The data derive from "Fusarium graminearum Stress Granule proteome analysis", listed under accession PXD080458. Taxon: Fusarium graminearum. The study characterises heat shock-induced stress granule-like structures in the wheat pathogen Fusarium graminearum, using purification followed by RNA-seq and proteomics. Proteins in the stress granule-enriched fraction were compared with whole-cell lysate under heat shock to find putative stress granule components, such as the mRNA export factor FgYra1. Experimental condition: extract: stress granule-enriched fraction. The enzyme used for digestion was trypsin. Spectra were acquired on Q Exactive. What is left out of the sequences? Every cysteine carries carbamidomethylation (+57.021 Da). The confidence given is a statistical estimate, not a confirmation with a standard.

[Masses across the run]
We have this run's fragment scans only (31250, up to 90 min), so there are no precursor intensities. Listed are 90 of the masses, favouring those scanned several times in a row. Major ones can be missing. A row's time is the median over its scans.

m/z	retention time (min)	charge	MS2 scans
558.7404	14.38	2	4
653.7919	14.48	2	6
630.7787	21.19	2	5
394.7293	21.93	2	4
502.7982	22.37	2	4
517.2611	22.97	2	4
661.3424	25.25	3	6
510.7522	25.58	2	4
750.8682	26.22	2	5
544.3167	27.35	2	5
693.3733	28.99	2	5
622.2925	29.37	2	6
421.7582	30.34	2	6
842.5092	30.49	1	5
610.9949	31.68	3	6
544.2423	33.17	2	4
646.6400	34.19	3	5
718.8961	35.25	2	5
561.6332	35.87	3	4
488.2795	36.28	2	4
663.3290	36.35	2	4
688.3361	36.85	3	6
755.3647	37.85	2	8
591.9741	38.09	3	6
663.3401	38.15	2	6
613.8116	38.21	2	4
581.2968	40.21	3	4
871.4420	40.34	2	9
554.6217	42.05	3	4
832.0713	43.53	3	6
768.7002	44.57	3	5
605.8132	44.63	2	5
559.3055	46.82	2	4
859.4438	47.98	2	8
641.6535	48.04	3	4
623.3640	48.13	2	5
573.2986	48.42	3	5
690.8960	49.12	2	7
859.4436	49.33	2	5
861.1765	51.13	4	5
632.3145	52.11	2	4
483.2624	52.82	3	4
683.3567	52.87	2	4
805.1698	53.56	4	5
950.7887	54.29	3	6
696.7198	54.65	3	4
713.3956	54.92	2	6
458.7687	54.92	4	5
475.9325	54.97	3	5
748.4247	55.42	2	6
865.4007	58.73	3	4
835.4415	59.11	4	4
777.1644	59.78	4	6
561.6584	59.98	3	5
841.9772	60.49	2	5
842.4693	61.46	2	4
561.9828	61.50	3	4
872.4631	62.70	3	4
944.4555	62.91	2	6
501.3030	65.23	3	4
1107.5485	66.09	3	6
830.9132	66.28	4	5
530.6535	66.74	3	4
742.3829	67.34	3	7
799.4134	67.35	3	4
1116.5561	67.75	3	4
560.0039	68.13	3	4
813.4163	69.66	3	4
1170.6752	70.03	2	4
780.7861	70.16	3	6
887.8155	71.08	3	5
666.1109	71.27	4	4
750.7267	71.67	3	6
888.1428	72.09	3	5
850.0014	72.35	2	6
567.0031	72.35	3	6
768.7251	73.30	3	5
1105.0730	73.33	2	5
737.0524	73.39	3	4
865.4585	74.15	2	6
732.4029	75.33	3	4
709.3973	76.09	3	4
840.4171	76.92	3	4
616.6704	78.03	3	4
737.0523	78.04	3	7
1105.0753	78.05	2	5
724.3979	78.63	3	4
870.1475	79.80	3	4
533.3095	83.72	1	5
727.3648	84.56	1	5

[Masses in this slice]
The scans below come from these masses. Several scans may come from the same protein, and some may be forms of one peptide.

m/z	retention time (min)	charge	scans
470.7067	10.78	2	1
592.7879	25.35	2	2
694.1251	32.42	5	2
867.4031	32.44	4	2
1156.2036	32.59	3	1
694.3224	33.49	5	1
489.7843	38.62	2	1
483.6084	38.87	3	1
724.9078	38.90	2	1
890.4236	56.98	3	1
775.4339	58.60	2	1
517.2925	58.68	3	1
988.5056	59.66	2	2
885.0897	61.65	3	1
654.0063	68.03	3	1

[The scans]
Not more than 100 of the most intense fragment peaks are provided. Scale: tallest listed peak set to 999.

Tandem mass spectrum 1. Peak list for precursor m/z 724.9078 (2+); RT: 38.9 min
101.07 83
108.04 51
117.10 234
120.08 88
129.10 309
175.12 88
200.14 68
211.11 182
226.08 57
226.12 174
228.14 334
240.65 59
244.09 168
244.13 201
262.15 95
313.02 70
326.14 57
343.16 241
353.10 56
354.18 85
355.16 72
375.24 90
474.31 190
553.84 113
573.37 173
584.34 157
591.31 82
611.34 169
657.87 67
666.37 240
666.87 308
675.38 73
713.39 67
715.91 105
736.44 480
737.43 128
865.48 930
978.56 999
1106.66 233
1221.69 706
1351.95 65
What each peak is: 101.07: Q immonium | 175.12: y1 | 200.14: a2 | 211.11: b2-NH3 | 228.14: b2 | 244.09: int. QD | 244.13: int. DK | 262.15: y2 | 326.14: b3-NH3 | 343.16: b3 | 375.24: y3 | 474.31: y4 | 553.84: y9++ | 573.37: y5 | 584.34: b5 | 611.34: y10++ | 666.37: y11-H2O++ | 666.87: y11-NH3++ | 675.38: y11++ | 713.39: b6 | 715.91: p-H2O++ | 736.44: y6 | 865.48: y7 | 978.56: y8 | 1106.66: y9 | 1221.69: y10
Possible sequences:
- VQDKLEYVVLSR | 99%
Protein: Tim44-like domain-containing protein (FUG_LOCUS251709, A0A2H3H7L6, Gibberella zeae)

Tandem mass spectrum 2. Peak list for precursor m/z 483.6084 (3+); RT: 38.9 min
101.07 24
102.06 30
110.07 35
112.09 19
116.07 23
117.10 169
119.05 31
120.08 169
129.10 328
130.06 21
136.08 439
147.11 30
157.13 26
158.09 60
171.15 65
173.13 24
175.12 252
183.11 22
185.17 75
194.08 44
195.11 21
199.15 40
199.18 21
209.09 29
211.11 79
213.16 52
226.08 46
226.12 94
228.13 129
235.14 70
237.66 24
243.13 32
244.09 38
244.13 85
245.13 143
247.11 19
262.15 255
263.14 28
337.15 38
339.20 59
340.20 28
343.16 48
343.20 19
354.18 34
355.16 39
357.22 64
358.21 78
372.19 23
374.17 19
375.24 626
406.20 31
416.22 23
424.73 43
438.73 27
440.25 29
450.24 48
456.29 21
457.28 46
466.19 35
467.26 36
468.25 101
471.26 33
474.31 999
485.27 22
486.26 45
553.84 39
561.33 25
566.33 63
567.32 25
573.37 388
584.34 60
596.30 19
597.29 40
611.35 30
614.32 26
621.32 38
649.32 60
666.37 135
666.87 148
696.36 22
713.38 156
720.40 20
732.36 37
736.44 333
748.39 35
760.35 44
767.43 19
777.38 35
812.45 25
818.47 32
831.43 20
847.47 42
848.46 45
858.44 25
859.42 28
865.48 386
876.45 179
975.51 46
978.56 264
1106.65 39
Same neutral mass as scan 1, in a different charge state and at about the same time. Shared peaks include scan 1's y4, y5, y6, y7, y8, y9, y9++ and y10++.
What each peak is: 101.07: Q immonium | 102.06: E immonium | 112.09: R-NH3 immonium | 136.08: Y immonium | 158.09: y1-NH3 | 171.15: int. VV-CO | 175.12: y1 | 185.17: int. VL-CO | 199.15: int. VV | 211.11: b2-NH3 | 213.16: int. VL | 228.13: b2 | 235.14: int. YV-CO | 237.66: y4++ | 243.13: int. LE | 244.09: int. QD | 244.13: int. DK | 245.13: y2-NH3 | 262.15: y2 | 263.14: int. YV | 343.16: b3 | 358.21: y3-NH3 | 372.19: int. QDK | 375.24: y3 | 406.20: int. LEY | 424.73: y7-NH3++ | 438.73: b7++ | 456.29: y4-H2O | 457.28: y4-NH3 | 471.26: b4 | 474.31: y4 | 485.27: int. QDKL | 486.26: int. DKLE | 553.84: y9++ | 566.33: b5-H2O | 573.37: y5 | 584.34: b5 | 611.35: y10++ | 666.37: y11-H2O++ | 666.87: y11-NH3++ | 696.36: b6-NH3 | 713.38: b6 | 736.44: y6 | 847.47: y7-H2O | 848.46: y7-H2O iso1 | 858.44: b7-H2O | 859.42: b7-NH3 | 865.48: y7 | 876.45: b7 | 978.56: y8 | 1106.65: y9
Possible sequences:
- VQDKLEYVVLSR | 99%
Protein: Tim44-like domain-containing protein (FUG_LOCUS251709, A0A2H3H7L6, Gibberella zeae)

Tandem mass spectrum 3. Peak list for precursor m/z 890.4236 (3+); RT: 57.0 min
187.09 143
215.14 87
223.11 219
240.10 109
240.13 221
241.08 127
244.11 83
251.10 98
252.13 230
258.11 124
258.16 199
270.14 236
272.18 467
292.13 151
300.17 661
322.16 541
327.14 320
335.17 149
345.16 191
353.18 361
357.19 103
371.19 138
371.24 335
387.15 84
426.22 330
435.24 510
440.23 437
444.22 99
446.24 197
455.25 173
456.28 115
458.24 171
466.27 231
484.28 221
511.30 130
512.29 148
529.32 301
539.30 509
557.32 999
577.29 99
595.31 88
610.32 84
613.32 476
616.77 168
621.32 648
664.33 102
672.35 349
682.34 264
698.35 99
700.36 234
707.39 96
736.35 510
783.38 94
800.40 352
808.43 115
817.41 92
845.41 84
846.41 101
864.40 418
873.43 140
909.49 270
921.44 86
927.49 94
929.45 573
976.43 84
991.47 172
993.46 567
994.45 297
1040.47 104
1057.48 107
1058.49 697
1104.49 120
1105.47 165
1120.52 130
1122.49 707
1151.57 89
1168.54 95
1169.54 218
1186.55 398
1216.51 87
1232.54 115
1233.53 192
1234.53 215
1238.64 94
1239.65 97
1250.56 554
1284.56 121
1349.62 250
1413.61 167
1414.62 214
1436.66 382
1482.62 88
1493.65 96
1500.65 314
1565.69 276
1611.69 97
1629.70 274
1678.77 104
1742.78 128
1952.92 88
What each peak is: 215.14: int. TL | 223.11: int. SY-CO | 240.10: int. QE-H2O | 244.11: int. WG | 251.10: int. SY | 252.13: int. PAT-H2O | 258.11: int. QE | 258.16: y2-CH4SO | 270.14: int. PAT | 272.18: a2 | 292.13: int. YQ | 300.17: b2 | 322.16: y2 | 327.14: int. WGT-H2O | 345.16: int. WGT | 357.19: b3 | 371.19: int. PATT | 387.15: int. QEE | 435.24: y3 | 440.23: b4-H2O | 444.22: int. WGTV | 458.24: b4 | 529.32: a5 | 539.30: b5-H2O | 557.32: b5 | 613.32: int. PATTLE | 616.77: y9-H2O++ | 621.32: y4 | 672.35: y5-CH4SO | 707.39: b7-H2O | 736.35: y5 | 808.43: b8-H2O | 864.40: y6 | 909.49: b9-H2O | 927.49: b9 | 929.45: y7-CH4SO | 976.43: y7-NH3 | 993.46: y7 | 1058.49: y8-CH4SO | 1104.49: y8-H2O | 1105.47: y8-NH3 | 1122.49: y8 | 1186.55: y9-CH4SO | 1232.54: y9-H2O | 1233.53: y9-NH3 | 1234.53: y9-NH3 iso1 | 1238.64: b12-H2O | 1239.65: b12-H2O iso1 | 1250.56: y9 | 1349.62: y10-CH4SO | 1413.61: y10 | 1414.62: y10 iso1 | 1482.62: y11-H2O | 1500.65: y11 | 1565.69: y12-CH4SO | 1611.69: y12-H2O | 1629.70: y12 | 1678.77: y13-CH4SO | 1742.78: y13
Possible sequences:
- IWGTVPATTLESYQEEQDWIM[+15.9949]R | 99%
Protein: Tim44-like domain-containing protein (FUG_LOCUS251709, A0A2H3H7L6, Gibberella zeae)

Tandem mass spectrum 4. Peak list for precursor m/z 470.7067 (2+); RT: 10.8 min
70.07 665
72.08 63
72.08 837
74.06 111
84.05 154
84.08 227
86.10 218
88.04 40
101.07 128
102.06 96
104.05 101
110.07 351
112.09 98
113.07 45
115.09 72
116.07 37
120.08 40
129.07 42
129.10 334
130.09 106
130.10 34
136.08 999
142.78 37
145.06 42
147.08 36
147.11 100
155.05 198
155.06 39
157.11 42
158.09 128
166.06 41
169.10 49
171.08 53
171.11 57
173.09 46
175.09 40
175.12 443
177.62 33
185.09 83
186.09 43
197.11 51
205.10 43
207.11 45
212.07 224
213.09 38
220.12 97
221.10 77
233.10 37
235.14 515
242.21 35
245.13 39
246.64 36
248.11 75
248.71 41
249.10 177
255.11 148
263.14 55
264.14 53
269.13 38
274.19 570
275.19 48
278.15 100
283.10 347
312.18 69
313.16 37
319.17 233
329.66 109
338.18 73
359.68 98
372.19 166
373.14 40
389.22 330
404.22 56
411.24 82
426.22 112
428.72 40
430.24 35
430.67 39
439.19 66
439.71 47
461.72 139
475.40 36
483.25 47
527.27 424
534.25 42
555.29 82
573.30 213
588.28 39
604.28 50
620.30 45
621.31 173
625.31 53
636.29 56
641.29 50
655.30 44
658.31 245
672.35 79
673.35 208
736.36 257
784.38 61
What each peak is: no assignments
Possible sequences: no peptide assigned

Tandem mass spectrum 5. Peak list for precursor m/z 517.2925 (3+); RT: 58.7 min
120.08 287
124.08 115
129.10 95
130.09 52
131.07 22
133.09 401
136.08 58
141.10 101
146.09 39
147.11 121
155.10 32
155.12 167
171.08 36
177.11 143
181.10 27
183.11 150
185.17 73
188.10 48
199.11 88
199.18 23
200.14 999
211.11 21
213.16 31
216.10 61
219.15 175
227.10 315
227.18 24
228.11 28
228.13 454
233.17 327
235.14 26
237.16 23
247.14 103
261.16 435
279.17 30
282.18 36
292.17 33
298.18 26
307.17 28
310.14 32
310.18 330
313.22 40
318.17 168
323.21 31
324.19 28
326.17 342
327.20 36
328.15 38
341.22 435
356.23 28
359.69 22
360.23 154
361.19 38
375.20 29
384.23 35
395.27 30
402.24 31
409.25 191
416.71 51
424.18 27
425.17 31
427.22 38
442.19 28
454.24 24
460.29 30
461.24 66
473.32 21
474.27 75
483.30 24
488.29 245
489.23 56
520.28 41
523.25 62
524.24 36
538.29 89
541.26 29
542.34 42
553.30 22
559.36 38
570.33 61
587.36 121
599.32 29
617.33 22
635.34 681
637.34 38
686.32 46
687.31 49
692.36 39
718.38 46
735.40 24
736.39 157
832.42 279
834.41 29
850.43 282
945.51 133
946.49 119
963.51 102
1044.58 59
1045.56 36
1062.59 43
What each peak is: 120.08: F immonium | 129.10: y1-H2O | 130.09: y1-NH3 | 136.08: Y immonium | 147.11: y1 | 181.10: int. TP-H2O | 185.17: int. VI-CO | 188.10: int. NT-CO | 199.11: int. TP | 199.18: int. IL-CO | 200.14: a2 | 211.11: b2-NH3 | 213.16: int. VI | 216.10: int. NT | 219.15: int. FV-CO | 227.10: int. PE | 227.18: int. IL | 228.13: b2 | 233.17: int. LF-CO | 247.14: int. FV | 261.16: int. LF | 292.17: y2-H2O | 310.14: int. TPE-H2O | 310.18: y2 | 313.22: a3 | 318.17: y5++ | 323.21: b3-H2O | 324.19: b3-NH3 | 326.17: int. PEV | 327.20: int. VIN | 328.15: int. TPE | 341.22: b3 | 359.69: y6-H2O++ | 360.23: int. LFV | 409.25: y3 | 416.71: y7-H2O++ | 427.22: int. TPEV | 442.19: int. NTPE | 460.29: a4 | 474.27: int. FVIN | 488.29: b4 | 489.23: int. PEVY | 520.28: y4-H2O | 538.29: y4 | 559.36: a5 | 570.33: b5-NH3 | 587.36: b5 | 617.33: y5-H2O | 635.34: y5 | 718.38: y6-H2O | 736.39: y6 | 832.42: y7-H2O | 850.43: y7 | 945.51: y8-H2O | 946.49: y8-NH3 | 963.51: y8 | 1044.58: y9-H2O | 1045.56: y9-NH3 | 1062.59: y9
Possible sequences:
- NILFVINTPEVYK | 99%
Protein: Nascent polypeptide-associated complex subunit alpha (EGD2, Q4I2J8, Gibberella zeae)

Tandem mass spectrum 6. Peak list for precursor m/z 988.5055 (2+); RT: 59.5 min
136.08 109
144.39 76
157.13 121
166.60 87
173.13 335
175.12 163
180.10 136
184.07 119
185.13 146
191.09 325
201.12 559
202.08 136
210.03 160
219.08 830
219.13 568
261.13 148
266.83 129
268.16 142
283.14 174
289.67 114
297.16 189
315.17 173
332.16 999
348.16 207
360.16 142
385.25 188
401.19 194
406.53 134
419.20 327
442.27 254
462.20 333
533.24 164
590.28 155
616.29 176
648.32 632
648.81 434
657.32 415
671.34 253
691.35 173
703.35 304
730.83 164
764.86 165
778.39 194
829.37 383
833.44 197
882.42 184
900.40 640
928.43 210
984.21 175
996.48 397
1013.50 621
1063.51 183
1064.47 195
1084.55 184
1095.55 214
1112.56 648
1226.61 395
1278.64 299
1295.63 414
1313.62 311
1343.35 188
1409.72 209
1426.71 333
What each peak is: 157.13: a2 | 184.07: int. NS-H2O | 185.13: b2 | 191.09: int. M[+15.9949]A-CO | 201.12: y2-H2O | 202.08: int. NS | 219.08: int. M[+15.9949]A | 219.13: y2 | 261.13: int. IM[+15.9949] | 297.16: int. NSI-H2O | 315.17: int. NSI | 332.16: int. IM[+15.9949]A | 348.16: int. SIM[+15.9949] | 385.25: y4-H2O | 419.20: int. SIM[+15.9949]A | 442.27: b4 | 462.20: int. NSIM[+15.9949] | 648.32: b12-H2O++ | 648.81: b12-NH3++ | 657.32: b12++ | 671.34: b6 | 778.39: b14-H2O++ | 900.40: b8 | 996.48: b9-NH3 | 1013.50: b9 | 1095.55: b10-NH3 | 1112.56: b10 | 1226.61: b11 | 1295.63: b12-H2O | 1313.62: b12 | 1426.71: b13
Possible sequences:
- ALKENDNDIVNSIM[+15.9949]ALSI | 99%
Protein: Nascent polypeptide-associated complex subunit alpha (EGD2, Q4I2J8, Gibberella zeae)

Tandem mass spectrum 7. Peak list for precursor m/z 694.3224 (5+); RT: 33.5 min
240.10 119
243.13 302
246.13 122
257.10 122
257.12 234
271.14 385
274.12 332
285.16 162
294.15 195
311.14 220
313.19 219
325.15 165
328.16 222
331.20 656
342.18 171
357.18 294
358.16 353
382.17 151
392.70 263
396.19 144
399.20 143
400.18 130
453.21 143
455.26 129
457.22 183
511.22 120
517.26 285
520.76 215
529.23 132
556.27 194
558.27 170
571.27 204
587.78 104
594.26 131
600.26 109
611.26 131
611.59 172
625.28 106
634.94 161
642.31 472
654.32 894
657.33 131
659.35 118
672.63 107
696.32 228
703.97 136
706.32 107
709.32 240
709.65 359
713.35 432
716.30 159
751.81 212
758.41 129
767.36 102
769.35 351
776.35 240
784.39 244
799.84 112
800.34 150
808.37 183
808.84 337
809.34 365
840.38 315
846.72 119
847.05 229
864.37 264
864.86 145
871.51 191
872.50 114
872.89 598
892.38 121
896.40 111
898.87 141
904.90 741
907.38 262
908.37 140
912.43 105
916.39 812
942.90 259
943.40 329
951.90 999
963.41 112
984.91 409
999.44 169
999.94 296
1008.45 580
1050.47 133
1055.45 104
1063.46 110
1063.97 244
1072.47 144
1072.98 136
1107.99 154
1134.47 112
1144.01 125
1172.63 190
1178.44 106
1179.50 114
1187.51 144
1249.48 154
What each peak is: 243.13: b2 | 257.12: y7+++ | 271.14: int. AAQ | 285.16: int. VNA | 313.19: y3-H2O | 328.16: int. AQQ | 331.20: y3 | 342.18: int. AAAQ | 358.16: b3 | 399.20: int. AAQQ | 400.18: int. DVNA | 457.22: b4 | 517.26: y5 | 571.27: b5 | 594.26: y11++ | 611.26: y17+++ | 611.59: y17+++ iso1 | 625.28: b6-NH3 | 634.94: y18+++ | 642.31: b6 | 654.32: y6 | 672.63: y19+++ | 696.32: b7-NH3 | 713.35: b7 | 716.30: y13++ | 751.81: y14++ | 767.36: b8-NH3 | 769.35: y7 | 784.39: b8 | 799.84: y15-H2O++ | 800.34: y15-H2O++ iso1 | 808.84: y15++ | 809.34: y15++ iso1 | 864.37: y16-NH3++ | 907.38: y17-H2O++ | 912.43: b9 | 916.39: y17++ | 942.90: y18-H2O++ | 943.40: y18-NH3++ | 951.90: y18++ | 999.44: y19-H2O++ | 999.94: y19-NH3++ | 1008.45: y19++ | 1050.47: y10 | 1063.46: y20-H2O++ | 1063.97: y20-NH3++ | 1072.47: y20++ | 1107.99: y21++ | 1187.51: y11
Possible sequences:
- IEDVNAAAQQAAAAQLASQNAEDHSGHN[+0.9840]HGEPSK | 98%
Protein: Nascent polypeptide-associated complex subunit alpha (EGD2, Q4I2J8, Gibberella zeae)

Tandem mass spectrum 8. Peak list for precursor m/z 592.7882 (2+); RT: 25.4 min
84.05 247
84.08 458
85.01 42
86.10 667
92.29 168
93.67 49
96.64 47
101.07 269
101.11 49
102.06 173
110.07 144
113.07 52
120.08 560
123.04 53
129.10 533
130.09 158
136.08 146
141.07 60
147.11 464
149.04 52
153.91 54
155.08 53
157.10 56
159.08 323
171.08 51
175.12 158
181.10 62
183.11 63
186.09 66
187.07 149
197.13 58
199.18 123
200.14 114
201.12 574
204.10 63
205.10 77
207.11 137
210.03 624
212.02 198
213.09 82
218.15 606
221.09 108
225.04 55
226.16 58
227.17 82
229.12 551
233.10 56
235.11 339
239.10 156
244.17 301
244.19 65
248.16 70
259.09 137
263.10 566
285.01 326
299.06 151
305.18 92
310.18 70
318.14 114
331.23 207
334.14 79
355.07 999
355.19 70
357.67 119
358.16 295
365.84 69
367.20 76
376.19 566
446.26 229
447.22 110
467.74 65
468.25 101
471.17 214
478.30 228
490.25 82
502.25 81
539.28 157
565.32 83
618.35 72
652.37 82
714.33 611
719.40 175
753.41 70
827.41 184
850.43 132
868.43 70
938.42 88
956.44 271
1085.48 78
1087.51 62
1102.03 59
What each peak is: 84.05: E-H2O immonium | 84.08: K-NH3 immonium | 86.10: L/I immonium | 101.11: K immonium | 102.06: E immonium | 129.10: y1-H2O | 130.09: y1-NH3 | 147.11: y1 | 201.12: a2 | 226.16: y2-H2O | 229.12: b2 | 244.17: y2 | 355.19: y3-H2O | 357.67: y6++ | 358.16: b3 | 471.17: int. PDEE | 502.25: y4 | 714.33: y6 | 827.41: y7 | 956.44: y8 | 1085.48: y9
Possible sequences:
- VEELPDEEPK | 99%
Protein: Nascent polypeptide-associated complex subunit alpha (EGD2, Q4I2J8, Gibberella zeae)

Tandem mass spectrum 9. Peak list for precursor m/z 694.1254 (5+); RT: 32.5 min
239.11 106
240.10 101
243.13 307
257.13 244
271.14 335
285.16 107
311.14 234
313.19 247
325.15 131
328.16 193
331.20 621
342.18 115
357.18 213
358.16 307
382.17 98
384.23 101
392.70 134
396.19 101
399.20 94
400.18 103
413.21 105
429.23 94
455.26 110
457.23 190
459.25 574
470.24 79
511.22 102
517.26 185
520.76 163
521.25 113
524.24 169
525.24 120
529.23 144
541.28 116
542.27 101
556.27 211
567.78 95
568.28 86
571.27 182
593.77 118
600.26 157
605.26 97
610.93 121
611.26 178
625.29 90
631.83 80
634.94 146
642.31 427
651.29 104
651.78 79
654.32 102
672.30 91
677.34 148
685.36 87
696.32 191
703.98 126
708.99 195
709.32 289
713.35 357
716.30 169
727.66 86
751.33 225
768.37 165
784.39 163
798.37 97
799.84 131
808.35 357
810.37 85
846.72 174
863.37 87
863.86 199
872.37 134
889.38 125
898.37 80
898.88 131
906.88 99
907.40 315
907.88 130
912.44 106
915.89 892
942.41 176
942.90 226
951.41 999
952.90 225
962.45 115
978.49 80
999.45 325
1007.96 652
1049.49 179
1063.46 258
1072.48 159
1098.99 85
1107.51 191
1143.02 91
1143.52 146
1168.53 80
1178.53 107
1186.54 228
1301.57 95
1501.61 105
Compared with scan 7, the neutral mass is about 0.99 Da lighter. The peaks in common include that scan's b5, b6, b7, b8, b9, y3, y5 and y6. Moved by the same mass, divided by the ion's charge: scan 7's y7 to 768.37, y10 to 1049.49, y11 to 1186.54, y11++ to 593.77, y14++ to 751.33.
What each peak is: 243.13: b2 | 257.13: int. QQ | 271.14: int. AAQ | 285.16: int. VNA | 313.19: y3-H2O | 328.16: int. AQQ | 331.20: y3 | 342.18: int. AAAQ | 358.16: b3 | 384.23: int. AAQL | 396.19: y11+++ | 399.20: int. AAQQ | 400.18: int. DVNA | 429.23: a4 | 457.23: b4 | 517.26: y5 | 525.24: y10++ | 571.27: b5 | 593.77: y11++ | 610.93: y17+++ | 611.26: y17+++ iso1 | 625.29: b6-NH3 | 642.31: b6 | 651.29: y12++ | 654.32: y6 | 672.30: y19+++ | 696.32: b7-NH3 | 713.35: b7 | 751.33: y14++ | 768.37: y7 | 784.39: b8 | 799.84: y15-NH3++ | 808.35: y15++ | 863.37: y16-H2O++ | 863.86: y16-NH3++ | 872.37: y16++ | 906.88: y17-H2O++ | 912.44: b9 | 915.89: y17++ | 942.41: y18-H2O++ | 942.90: y18-NH3++ | 951.41: y18++ | 962.45: y9 | 999.45: y19-NH3++ | 1007.96: y19++ | 1049.49: y10 | 1063.46: y20-NH3++ | 1098.99: y21-NH3++ | 1107.51: y21++ | 1143.02: y22++ | 1143.52: y22++ iso1 | 1168.53: y11-H2O | 1178.53: y23++ | 1186.54: y11 | 1301.57: y12
Possible sequences:
- IEDVNAAAQQAAAAQLASQNAEDHSGHNHGEPSK | 99%
Protein: Nascent polypeptide-associated complex subunit alpha (EGD2, Q4I2J8, Gibberella zeae)

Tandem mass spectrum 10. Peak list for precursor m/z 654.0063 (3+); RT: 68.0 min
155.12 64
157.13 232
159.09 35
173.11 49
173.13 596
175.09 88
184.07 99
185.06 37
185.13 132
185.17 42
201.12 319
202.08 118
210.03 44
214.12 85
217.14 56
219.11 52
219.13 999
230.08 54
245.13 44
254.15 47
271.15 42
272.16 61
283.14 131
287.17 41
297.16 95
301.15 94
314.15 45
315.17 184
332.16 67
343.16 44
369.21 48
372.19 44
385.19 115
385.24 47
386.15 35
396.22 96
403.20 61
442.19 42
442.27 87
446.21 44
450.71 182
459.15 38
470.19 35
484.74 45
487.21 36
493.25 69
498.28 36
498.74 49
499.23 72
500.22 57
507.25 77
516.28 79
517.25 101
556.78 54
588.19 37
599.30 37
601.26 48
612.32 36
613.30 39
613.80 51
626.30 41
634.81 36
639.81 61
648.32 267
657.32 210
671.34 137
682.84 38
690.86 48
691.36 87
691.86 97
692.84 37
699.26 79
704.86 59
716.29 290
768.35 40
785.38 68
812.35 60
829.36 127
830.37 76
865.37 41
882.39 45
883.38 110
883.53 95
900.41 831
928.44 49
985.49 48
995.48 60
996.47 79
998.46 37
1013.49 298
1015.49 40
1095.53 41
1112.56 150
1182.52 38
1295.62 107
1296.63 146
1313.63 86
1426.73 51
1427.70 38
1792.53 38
Compared with scan 6, the neutral mass is about 16.00 Da lighter. Shared peaks include scan 6's b6, b8, b9, b10, b12, b12++, b13 and y2.
What each peak is: 157.13: a2 | 184.07: int. NS-H2O | 185.13: b2 | 201.12: y2-H2O | 202.08: int. NS | 214.12: int. VN | 217.14: int. IM-CO | 219.13: y2 | 230.08: int. ND | 245.13: int. IM | 254.15: int. ALS-H2O | 272.16: int. ALS | 283.14: int. VNS-H2O | 297.16: int. NSI-H2O | 301.15: int. VNS | 314.15: int. SIM-H2O | 315.17: int. NSI | 332.16: int. SIM | 343.16: int. NDI | 372.19: int. KEN | 385.24: y4-H2O | 403.20: int. SIMA | 442.19: b8-NH3++ | 442.27: b4 | 446.21: int. NSIM | 450.71: b8++ | 459.15: int. NDND | 487.21: int. KEND | 498.74: b9-NH3++ | 507.25: b9++ | 516.28: y5-H2O | 556.78: b10++ | 613.80: b11++ | 648.32: b12-H2O++ | 657.32: b12++ | 671.34: b6 | 704.86: b13-H2O++ | 768.35: b7-NH3 | 785.38: b7 | 882.39: b8-H2O | 883.38: b8-NH3 | 900.41: b8 | 985.49: a9 | 995.48: b9-H2O | 996.47: b9-NH3 | 1013.49: b9 | 1095.53: b10-NH3 | 1112.56: b10 | 1295.62: b12-H2O | 1296.63: b12-H2O iso1 | 1313.63: b12 | 1426.73: b13
Possible sequences:
- ALKENDNDIVNSIMALSI | 99%
Protein: Nascent polypeptide-associated complex subunit alpha (EGD2, Q4I2J8, Gibberella zeae)

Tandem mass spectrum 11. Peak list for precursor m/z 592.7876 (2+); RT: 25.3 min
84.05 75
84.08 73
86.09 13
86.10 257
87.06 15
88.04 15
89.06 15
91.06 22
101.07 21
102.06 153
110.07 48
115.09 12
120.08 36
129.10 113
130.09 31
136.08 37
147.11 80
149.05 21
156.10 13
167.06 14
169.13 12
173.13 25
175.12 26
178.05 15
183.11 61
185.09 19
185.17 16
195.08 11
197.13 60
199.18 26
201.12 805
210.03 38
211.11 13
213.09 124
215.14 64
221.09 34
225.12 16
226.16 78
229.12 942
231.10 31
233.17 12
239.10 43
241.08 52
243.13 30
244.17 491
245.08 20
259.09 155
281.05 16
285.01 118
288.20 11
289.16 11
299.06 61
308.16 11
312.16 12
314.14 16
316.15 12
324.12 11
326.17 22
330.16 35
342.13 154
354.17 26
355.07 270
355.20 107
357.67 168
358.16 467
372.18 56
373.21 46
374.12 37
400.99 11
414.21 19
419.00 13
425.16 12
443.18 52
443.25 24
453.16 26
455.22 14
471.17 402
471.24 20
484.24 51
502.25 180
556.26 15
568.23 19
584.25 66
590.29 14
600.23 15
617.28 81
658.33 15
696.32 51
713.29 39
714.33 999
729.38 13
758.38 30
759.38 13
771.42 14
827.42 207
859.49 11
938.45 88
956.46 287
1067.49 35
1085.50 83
Same precursor as scan 8 and at about the same time. Recurring here: scan 8's y1, y2, y4, y6, y6++, y7, y8 and y9.
What each peak is: 84.05: E-H2O immonium | 84.08: K-NH3 immonium | 86.10: L/I immonium | 88.04: D immonium | 102.06: E immonium | 129.10: y1-H2O | 130.09: y1-NH3 | 147.11: y1 | 185.09: int. PD-CO | 201.12: a2 | 211.11: b2-H2O | 213.09: int. PD | 215.14: int. EL-CO | 225.12: int. EL-H2O | 226.16: y2-H2O | 229.12: b2 | 231.10: int. EE-CO | 241.08: int. EE-H2O | 243.13: int. EL | 244.17: y2 | 245.08: int. DE | 259.09: int. EE | 324.12: int. PDE-H2O | 326.17: int. LPD | 330.16: a3 | 342.13: int. PDE | 354.17: int. EEL-H2O | 355.20: y3-H2O | 357.67: y6++ | 358.16: b3 | 372.18: int. EEL | 373.21: y3 | 374.12: int. DEE | 414.21: y7++ | 443.25: a4 | 455.22: int. ELPD | 471.17: int. PDEE | 471.24: b4 | 484.24: y4-H2O | 502.25: y4 | 568.23: int. PDEEP | 617.28: y5 | 696.32: y6-H2O | 714.33: y6 | 827.42: y7 | 938.45: y8-H2O | 956.46: y8 | 1067.49: y9-H2O | 1085.50: y9
Possible sequences:
- VEELPDEEPK | 99%
Protein: Nascent polypeptide-associated complex subunit alpha (EGD2, Q4I2J8, Gibberella zeae)

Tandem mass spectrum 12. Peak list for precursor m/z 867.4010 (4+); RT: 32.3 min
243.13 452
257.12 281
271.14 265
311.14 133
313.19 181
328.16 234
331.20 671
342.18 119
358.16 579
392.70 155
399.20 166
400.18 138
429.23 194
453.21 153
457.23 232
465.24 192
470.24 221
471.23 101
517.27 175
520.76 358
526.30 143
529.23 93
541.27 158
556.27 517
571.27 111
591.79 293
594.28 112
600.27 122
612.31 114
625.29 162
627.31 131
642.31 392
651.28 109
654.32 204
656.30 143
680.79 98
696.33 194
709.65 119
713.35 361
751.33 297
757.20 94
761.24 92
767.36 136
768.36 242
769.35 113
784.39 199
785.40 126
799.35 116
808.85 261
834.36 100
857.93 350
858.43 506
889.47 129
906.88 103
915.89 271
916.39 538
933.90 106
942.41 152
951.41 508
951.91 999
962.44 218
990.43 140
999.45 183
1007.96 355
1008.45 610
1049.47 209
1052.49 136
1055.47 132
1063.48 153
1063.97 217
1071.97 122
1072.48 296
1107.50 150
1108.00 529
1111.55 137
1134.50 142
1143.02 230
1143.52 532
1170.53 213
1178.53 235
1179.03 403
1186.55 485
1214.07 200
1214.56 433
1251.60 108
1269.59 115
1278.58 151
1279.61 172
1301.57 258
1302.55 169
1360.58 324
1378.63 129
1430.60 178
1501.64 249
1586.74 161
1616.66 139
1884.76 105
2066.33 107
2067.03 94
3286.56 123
Same neutral mass as scan 9, at another charge and at about the same time. The peaks in common include that scan's y12++, y14++, y17++, y18++, y19++, y21++, y22++ and y23++.
What each peak is: 243.13: b2 | 257.12: int. QQ | 271.14: int. AAQ | 313.19: y3-H2O | 328.16: int. AQQ | 331.20: y3 | 342.18: int. AAAQ | 358.16: b3 | 399.20: int. AAQQ | 400.18: int. DVNA | 429.23: a4 | 453.21: y8++ | 457.23: b4 | 517.27: y5 | 571.27: b5 | 625.29: b6-NH3 | 642.31: b6 | 651.28: y12++ | 654.32: y6 | 696.33: b7-NH3 | 713.35: b7 | 751.33: y14++ | 767.36: b8-NH3 | 768.36: y7 | 784.39: b8 | 799.35: y15-H2O++ | 906.88: y17-H2O++ | 915.89: y17++ | 916.39: y17++ iso1 | 942.41: y18-H2O++ | 951.41: y18++ | 951.91: y18++ iso1 | 962.44: y9 | 999.45: y19-NH3++ | 1007.96: y19++ | 1049.47: y10 | 1063.48: y20-NH3++ | 1063.97: y20-NH3++ iso1 | 1071.97: y20++ | 1072.48: y20++ iso1 | 1107.50: y21++ | 1111.55: b11 | 1134.50: y22-NH3++ | 1143.02: y22++ | 1143.52: y22++ iso1 | 1178.53: y23++ | 1179.03: y23++ iso1 | 1186.55: y11 | 1214.07: y24++ | 1214.56: y24++ iso1 | 1269.59: y25-NH3++ | 1301.57: y12 | 1430.60: y13 | 1501.64: y14 | 1884.76: y18-NH3
Possible sequences:
- IEDVNAAAQQAAAAQLASQNAEDHSGHNHGEPSK | 99%
Protein: Nascent polypeptide-associated complex subunit alpha (EGD2, Q4I2J8, Gibberella zeae)

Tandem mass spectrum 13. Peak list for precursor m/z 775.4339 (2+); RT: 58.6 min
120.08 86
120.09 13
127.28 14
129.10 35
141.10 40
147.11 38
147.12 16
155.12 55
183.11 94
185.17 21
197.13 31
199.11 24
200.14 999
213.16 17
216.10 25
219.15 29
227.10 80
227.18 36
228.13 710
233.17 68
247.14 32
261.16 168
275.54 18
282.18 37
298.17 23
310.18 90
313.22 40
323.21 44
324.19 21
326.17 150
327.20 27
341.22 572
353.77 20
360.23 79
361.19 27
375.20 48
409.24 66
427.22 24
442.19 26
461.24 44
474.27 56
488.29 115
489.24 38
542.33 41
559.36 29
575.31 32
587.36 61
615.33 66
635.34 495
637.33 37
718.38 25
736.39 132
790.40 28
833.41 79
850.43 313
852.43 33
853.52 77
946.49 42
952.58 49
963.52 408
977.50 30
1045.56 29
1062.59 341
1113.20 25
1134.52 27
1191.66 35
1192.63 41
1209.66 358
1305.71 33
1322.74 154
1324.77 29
The same neutral mass as scan 5, at another charge and at about the same time. Recurring here: that scan's y1, y2, y3, y5, y6, y7, y8 and y9.
What each peak is: 120.08: F immonium | 129.10: y1-H2O | 147.11: y1 | 185.17: int. VI-CO | 199.11: int. TP | 200.14: a2 | 213.16: int. VI | 216.10: int. NT | 219.15: int. FV-CO | 227.10: int. PE | 227.18: int. IL | 228.13: b2 | 233.17: int. LF-CO | 247.14: int. FV | 261.16: int. LF | 310.18: y2 | 313.22: a3 | 323.21: b3-H2O | 324.19: b3-NH3 | 326.17: int. PEV | 327.20: int. VIN | 341.22: b3 | 360.23: int. LFV | 409.24: y3 | 427.22: int. TPEV | 442.19: int. NTPE | 474.27: int. FVIN | 488.29: b4 | 489.24: int. PEVY | 559.36: a5 | 587.36: b5 | 635.34: y5 | 718.38: y6-H2O | 736.39: y6 | 833.41: y7-NH3 | 850.43: y7 | 946.49: y8-NH3 | 963.52: y8 | 1045.56: y9-NH3 | 1062.59: y9 | 1192.63: y10-NH3 | 1209.66: y10 | 1305.71: y11-NH3 | 1322.74: y11
Possible sequences:
- NILFVINTPEVYK | 99%
Protein: Nascent polypeptide-associated complex subunit alpha (EGD2, Q4I2J8, Gibberella zeae)

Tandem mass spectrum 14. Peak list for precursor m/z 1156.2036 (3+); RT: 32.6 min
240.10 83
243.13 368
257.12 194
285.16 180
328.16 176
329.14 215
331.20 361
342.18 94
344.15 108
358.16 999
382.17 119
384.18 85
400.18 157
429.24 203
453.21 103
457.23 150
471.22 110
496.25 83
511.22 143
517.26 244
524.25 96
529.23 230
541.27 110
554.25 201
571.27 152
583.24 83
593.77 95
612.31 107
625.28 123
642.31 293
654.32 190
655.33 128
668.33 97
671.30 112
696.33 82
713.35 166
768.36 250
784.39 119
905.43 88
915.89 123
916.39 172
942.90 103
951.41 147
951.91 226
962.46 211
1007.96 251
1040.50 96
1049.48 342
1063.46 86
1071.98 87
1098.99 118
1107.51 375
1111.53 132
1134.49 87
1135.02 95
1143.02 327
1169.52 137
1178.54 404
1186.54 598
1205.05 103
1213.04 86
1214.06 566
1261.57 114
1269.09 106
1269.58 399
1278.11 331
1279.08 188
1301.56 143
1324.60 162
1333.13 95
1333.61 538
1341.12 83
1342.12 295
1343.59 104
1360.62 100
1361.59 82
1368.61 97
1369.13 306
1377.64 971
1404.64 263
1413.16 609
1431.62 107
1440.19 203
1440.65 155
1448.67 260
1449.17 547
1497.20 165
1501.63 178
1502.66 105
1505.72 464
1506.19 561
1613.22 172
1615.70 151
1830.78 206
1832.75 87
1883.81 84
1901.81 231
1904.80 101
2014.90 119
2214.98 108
Same neutral mass as scan 9, in a different charge state and at about the same time. The peaks in common include that scan's y11++, y12, y17++, y18++, y19++, y21++, y22++ and y23++.
What each peak is: 243.13: b2 | 257.12: int. QQ | 285.16: int. VNA | 328.16: int. AQQ | 329.14: int. DVN | 331.20: y3 | 342.18: int. AAAQ | 344.15: int. EDV | 358.16: b3 | 400.18: int. DVNA | 429.24: a4 | 453.21: y8++ | 457.23: b4 | 517.26: y5 | 554.25: b5-NH3 | 571.27: b5 | 593.77: y11++ | 625.28: b6-NH3 | 642.31: b6 | 654.32: y6 | 696.33: b7-NH3 | 713.35: b7 | 768.36: y7 | 784.39: b8 | 905.43: y8 | 915.89: y17++ | 916.39: y17++ iso1 | 942.90: y18-NH3++ | 951.41: y18++ | 951.91: y18++ iso1 | 962.46: y9 | 1007.96: y19++ | 1040.50: b10 | 1049.48: y10 | 1063.46: y20-NH3++ | 1071.98: y20++ | 1098.99: y21-NH3++ | 1107.51: y21++ | 1111.53: b11 | 1134.49: y22-NH3++ | 1143.02: y22++ | 1169.52: y11-NH3 | 1178.54: y23++ | 1186.54: y11 | 1205.05: y24-H2O++ | 1214.06: y24++ | 1269.09: y25-H2O++ | 1269.58: y25-NH3++ | 1278.11: y25++ | 1301.56: y12 | 1333.13: y26-H2O++ | 1333.61: y26-NH3++ | 1341.12: b27-H2O++ | 1342.12: y26++ | 1368.61: y27-H2O++ | 1369.13: y27-NH3++ | 1377.64: y27++ | 1404.64: y28-NH3++ | 1413.16: y28++ | 1448.67: y29++ | 1449.17: y29++ iso1 | 1497.20: y30-NH3++ | 1501.63: y14 | 1505.72: y30++ | 1615.70: y15 | 1830.78: y17 | 1883.81: y18-H2O | 1901.81: y18 | 2014.90: y19
Possible sequences:
- IEDVNAAAQQAAAAQLASQNAEDHSGHNHGEPSK | 99%
Protein: Nascent polypeptide-associated complex subunit alpha (EGD2, Q4I2J8, Gibberella zeae)

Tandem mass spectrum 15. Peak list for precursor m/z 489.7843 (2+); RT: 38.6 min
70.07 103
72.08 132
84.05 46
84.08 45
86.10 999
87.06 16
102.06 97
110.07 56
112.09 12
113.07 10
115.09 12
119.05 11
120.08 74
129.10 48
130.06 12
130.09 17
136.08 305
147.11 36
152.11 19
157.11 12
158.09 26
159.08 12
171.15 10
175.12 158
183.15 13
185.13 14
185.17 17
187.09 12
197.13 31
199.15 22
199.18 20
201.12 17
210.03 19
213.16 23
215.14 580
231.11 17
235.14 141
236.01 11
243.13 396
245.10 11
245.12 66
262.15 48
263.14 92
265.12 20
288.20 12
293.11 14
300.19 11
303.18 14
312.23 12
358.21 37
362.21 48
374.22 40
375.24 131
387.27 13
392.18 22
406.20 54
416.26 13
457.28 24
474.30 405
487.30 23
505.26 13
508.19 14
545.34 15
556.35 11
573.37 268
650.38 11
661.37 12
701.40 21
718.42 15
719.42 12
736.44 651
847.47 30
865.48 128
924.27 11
Against scan 1, the neutral mass is about 470.25 Da lighter. Recurring here: scan 1's y1, y2, y3, y4, y5, y6 and y7.
What each peak is: 72.08: V immonium | 84.05: E-H2O immonium | 86.10: L/I immonium | 102.06: E immonium | 112.09: R-NH3 immonium | 136.08: Y immonium | 157.11: y1-H2O | 158.09: y1-NH3 | 171.15: int. VV-CO | 175.12: y1 | 185.17: int. VL-CO | 199.15: int. VV | 201.12: int. LS | 213.16: int. VL | 215.14: a2 | 235.14: int. YV-CO | 243.13: b2 | 245.12: y2-NH3 | 262.15: y2 | 263.14: int. YV | 265.12: int. EY-CO | 293.11: int. EY | 300.19: int. VLS | 312.23: int. VVL | 358.21: y3-NH3 | 362.21: int. YVV | 375.24: y3 | 392.18: int. EYV | 406.20: b3 | 457.28: y4-NH3 | 474.30: y4 | 505.26: b4 | 556.35: y5-NH3 | 573.37: y5 | 718.42: y6-H2O | 719.42: y6-NH3 | 736.44: y6 | 847.47: y7-H2O | 865.48: y7
Possible sequences:
- LEYVVLSR | 99%
Protein: Tim44-like domain-containing protein (FUG_LOCUS251709, A0A2H3H7L6, Gibberella zeae)

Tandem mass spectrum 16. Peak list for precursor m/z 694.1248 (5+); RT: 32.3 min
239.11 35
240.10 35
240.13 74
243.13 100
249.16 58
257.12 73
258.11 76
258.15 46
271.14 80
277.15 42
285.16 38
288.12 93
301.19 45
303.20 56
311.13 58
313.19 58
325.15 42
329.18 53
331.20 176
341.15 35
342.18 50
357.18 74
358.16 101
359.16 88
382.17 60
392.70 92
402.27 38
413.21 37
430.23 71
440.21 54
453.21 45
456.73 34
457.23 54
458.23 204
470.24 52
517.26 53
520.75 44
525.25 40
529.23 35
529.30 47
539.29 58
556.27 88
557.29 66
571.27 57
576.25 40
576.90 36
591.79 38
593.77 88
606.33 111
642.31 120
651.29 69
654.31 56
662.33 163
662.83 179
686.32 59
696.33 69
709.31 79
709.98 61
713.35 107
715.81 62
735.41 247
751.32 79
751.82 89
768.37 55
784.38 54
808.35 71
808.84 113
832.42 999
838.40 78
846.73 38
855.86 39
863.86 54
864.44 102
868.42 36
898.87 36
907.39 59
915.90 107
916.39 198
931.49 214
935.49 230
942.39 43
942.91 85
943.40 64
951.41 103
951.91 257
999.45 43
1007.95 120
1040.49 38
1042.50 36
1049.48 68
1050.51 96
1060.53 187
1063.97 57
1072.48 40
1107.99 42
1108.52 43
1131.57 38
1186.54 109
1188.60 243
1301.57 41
The same neutral mass as scan 14, at another charge and at about the same time. Shared peaks include that scan's y8++, y10, y11, y11++, y12, y17++, y18++ and y19++.
What each peak is: 243.13: b2 | 257.12: int. NAA | 271.14: int. AAQ | 285.16: int. VNA | 313.19: y3-H2O | 331.20: y3 | 342.18: int. AAAQ | 358.16: b3 | 453.21: y8++ | 457.23: b4 | 517.26: y5 | 525.25: y10++ | 571.27: b5 | 593.77: y11++ | 642.31: b6 | 651.29: y12++ | 654.31: y6 | 696.33: b7-NH3 | 713.35: b7 | 715.81: y13++ | 751.32: y14++ | 751.82: y14++ iso1 | 768.37: y7 | 784.38: b8 | 808.35: y15++ | 808.84: y15++ iso1 | 863.86: y16-NH3++ | 907.39: y17-NH3++ | 915.90: y17++ | 916.39: y17++ iso1 | 942.39: y18-H2O++ | 942.91: y18-NH3++ | 951.41: y18++ | 999.45: y19-NH3++ | 1007.95: y19++ | 1040.49: b10 | 1049.48: y10 | 1186.54: y11 | 1301.57: y12
Possible sequences:
- IEDVNAAAQQAAAAQLASQNAEDHSGHNHGEPSK | 99%
Protein: Nascent polypeptide-associated complex subunit alpha (EGD2, Q4I2J8, Gibberella zeae)

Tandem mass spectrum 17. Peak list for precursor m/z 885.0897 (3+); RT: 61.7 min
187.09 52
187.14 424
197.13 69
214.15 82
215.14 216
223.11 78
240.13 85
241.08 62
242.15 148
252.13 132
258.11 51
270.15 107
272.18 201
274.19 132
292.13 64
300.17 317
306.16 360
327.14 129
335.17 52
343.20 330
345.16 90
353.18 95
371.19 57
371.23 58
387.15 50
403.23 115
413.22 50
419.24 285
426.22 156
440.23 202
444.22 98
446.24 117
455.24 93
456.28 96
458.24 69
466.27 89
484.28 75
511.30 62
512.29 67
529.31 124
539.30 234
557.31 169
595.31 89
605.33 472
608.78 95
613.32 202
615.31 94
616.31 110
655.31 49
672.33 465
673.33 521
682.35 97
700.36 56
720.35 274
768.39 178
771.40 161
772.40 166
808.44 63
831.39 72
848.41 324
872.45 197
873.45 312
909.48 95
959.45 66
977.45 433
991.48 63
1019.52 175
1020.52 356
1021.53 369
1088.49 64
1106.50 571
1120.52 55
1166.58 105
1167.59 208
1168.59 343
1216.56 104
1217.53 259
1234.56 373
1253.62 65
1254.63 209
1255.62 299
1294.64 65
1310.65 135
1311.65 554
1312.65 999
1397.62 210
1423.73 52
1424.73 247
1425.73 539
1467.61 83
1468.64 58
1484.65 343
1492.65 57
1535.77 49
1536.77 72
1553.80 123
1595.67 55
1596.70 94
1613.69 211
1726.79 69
Relative to scan 3, the neutral mass is about 16.00 Da lighter. Shared peaks include scan 3's b2, b4 and b5. Moved by the same mass: scan 3's y2 to 306.16, y3 to 419.24, y4 to 605.33, y5 to 720.35, y6 to 848.41.
What each peak is: 252.13: int. PAT-H2O | 270.15: int. PAT | 272.18: a2 | 300.17: b2 | 306.16: y2 | 345.16: int. WGT | 371.19: int. PATT | 387.15: int. QEE | 419.24: y3 | 440.23: b4-H2O | 444.22: int. WGTV | 458.24: b4 | 484.28: int. PATTL | 529.31: a5 | 539.30: b5-H2O | 557.31: b5 | 605.33: y4 | 608.78: y9-H2O++ | 613.32: int. PATTLE | 720.35: y5 | 808.44: b8-H2O | 831.39: y6-NH3 | 848.41: y6 | 909.48: b9-H2O | 977.45: y7 | 1088.49: y8-H2O | 1106.50: y8 | 1217.53: y9-NH3 | 1234.56: y9 | 1397.62: y10 | 1467.61: y11-NH3 | 1484.65: y11 | 1595.67: y12-H2O | 1613.69: y12 | 1726.79: y13
Possible sequences:
- IWGTVPATTLESYQEEQDWIMR | 99%
Protein: Tim44-like domain-containing protein (FUG_LOCUS251709, A0A2H3H7L6, Gibberella zeae)

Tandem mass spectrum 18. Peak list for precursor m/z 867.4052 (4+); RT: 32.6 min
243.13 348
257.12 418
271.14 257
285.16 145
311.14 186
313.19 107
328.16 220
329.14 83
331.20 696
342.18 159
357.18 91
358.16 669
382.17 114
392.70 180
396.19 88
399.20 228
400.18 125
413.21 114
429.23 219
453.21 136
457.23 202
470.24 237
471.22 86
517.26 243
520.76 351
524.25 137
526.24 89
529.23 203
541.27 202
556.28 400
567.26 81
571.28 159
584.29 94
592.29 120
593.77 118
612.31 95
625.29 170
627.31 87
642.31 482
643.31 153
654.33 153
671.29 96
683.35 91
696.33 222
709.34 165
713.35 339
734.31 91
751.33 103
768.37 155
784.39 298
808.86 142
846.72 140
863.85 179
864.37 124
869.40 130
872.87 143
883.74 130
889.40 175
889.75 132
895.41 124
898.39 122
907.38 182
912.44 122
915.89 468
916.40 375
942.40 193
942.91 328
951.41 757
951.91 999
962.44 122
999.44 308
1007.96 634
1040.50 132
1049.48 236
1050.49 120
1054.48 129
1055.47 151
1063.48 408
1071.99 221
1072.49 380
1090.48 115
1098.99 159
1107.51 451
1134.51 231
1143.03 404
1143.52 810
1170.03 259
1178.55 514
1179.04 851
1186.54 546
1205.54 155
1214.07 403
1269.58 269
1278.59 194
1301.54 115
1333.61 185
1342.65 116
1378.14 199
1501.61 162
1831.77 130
Same neutral mass as scan 9, in a different charge state and at about the same time. Shared peaks include that scan's y11+++, y14++, y17++, y18++, y19++, y21++, y22++ and y23++.
What each peak is: 243.13: b2 | 257.12: int. QQ | 271.14: int. AAQ | 285.16: int. VNA | 313.19: y3-H2O | 328.16: int. AQQ | 329.14: int. DVN | 331.20: y3 | 342.18: int. AAAQ | 358.16: b3 | 396.19: y11+++ | 399.20: int. AAQQ | 400.18: int. DVNA | 429.23: a4 | 453.21: y8++ | 457.23: b4 | 517.26: y5 | 571.28: b5 | 593.77: y11++ | 625.29: b6-NH3 | 642.31: b6 | 654.33: y6 | 696.33: b7-NH3 | 713.35: b7 | 751.33: y14++ | 768.37: y7 | 784.39: b8 | 863.85: y16-NH3++ | 895.41: b9-NH3 | 907.38: y17-NH3++ | 912.44: b9 | 915.89: y17++ | 942.40: y18-H2O++ | 942.91: y18-NH3++ | 951.41: y18++ | 951.91: y18++ iso1 | 962.44: y9 | 999.44: y19-NH3++ | 1007.96: y19++ | 1040.50: b10 | 1049.48: y10 | 1063.48: y20-NH3++ | 1071.99: y20++ | 1072.49: y20++ iso1 | 1098.99: y21-NH3++ | 1107.51: y21++ | 1134.51: y22-NH3++ | 1143.03: y22++ | 1143.52: y22++ iso1 | 1170.03: y23-NH3++ | 1178.55: y23++ | 1179.04: y23++ iso1 | 1186.54: y11 | 1205.54: y24-NH3++ | 1214.07: y24++ | 1269.58: y25-NH3++ | 1301.54: y12 | 1333.61: y26-NH3++
Possible sequences:
- IEDVNAAAQQAAAAQLASQNAEDHSGHNHGEPSK | 99%
Protein: Nascent polypeptide-associated complex subunit alpha (EGD2, Q4I2J8, Gibberella zeae)

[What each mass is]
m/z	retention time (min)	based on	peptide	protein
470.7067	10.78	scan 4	unknown	-
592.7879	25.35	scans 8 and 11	VEELPDEEPK	EGD2
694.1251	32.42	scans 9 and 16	IEDVNAAAQQAAAAQLASQNAEDHSGHNHGEPSK	EGD2
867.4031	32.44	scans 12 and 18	IEDVNAAAQQAAAAQLASQNAEDHSGHNHGEPSK	EGD2
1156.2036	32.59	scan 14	IEDVNAAAQQAAAAQLASQNAEDHSGHNHGEPSK	EGD2
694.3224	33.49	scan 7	IEDVNAAAQQAAAAQLASQNAEDHSGHN[+0.9840]HGEPSK	EGD2
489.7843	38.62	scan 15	LEYVVLSR	Tim44-like domain-containing protein (A0A2H3H7L6)
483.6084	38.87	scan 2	VQDKLEYVVLSR	Tim44-like domain-containing protein (A0A2H3H7L6)
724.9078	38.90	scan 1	VQDKLEYVVLSR	Tim44-like domain-containing protein (A0A2H3H7L6)
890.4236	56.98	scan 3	IWGTVPATTLESYQEEQDWIM[+15.9949]R	Tim44-like domain-containing protein (A0A2H3H7L6)
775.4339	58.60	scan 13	NILFVINTPEVYK	EGD2
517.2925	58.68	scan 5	NILFVINTPEVYK	EGD2
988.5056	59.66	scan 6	ALKENDNDIVNSIM[+15.9949]ALSI	EGD2
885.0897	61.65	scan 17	IWGTVPATTLESYQEEQDWIMR	Tim44-like domain-containing protein (A0A2H3H7L6)
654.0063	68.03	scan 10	ALKENDNDIVNSIMALSI	EGD2

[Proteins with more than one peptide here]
- Scans 1, 2, 3, 15 and 17: 3 peptides of Tim44-like domain-containing protein (FUG_LOCUS251709, A0A2H3H7L6, Gibberella zeae). These scans cover residues 248-259 and 273-294 of its 307 residues.
- Scans 5, 6, 7, 8, 9, 10, 11, 12, 13, 14, 16 and 18: 4 peptides of Nascent polypeptide-associated complex subunit alpha (EGD2, Q4I2J8, Gibberella zeae). These scans cover residues 6-15, 80-92, 107-140 and 192-209 of its 209 residues.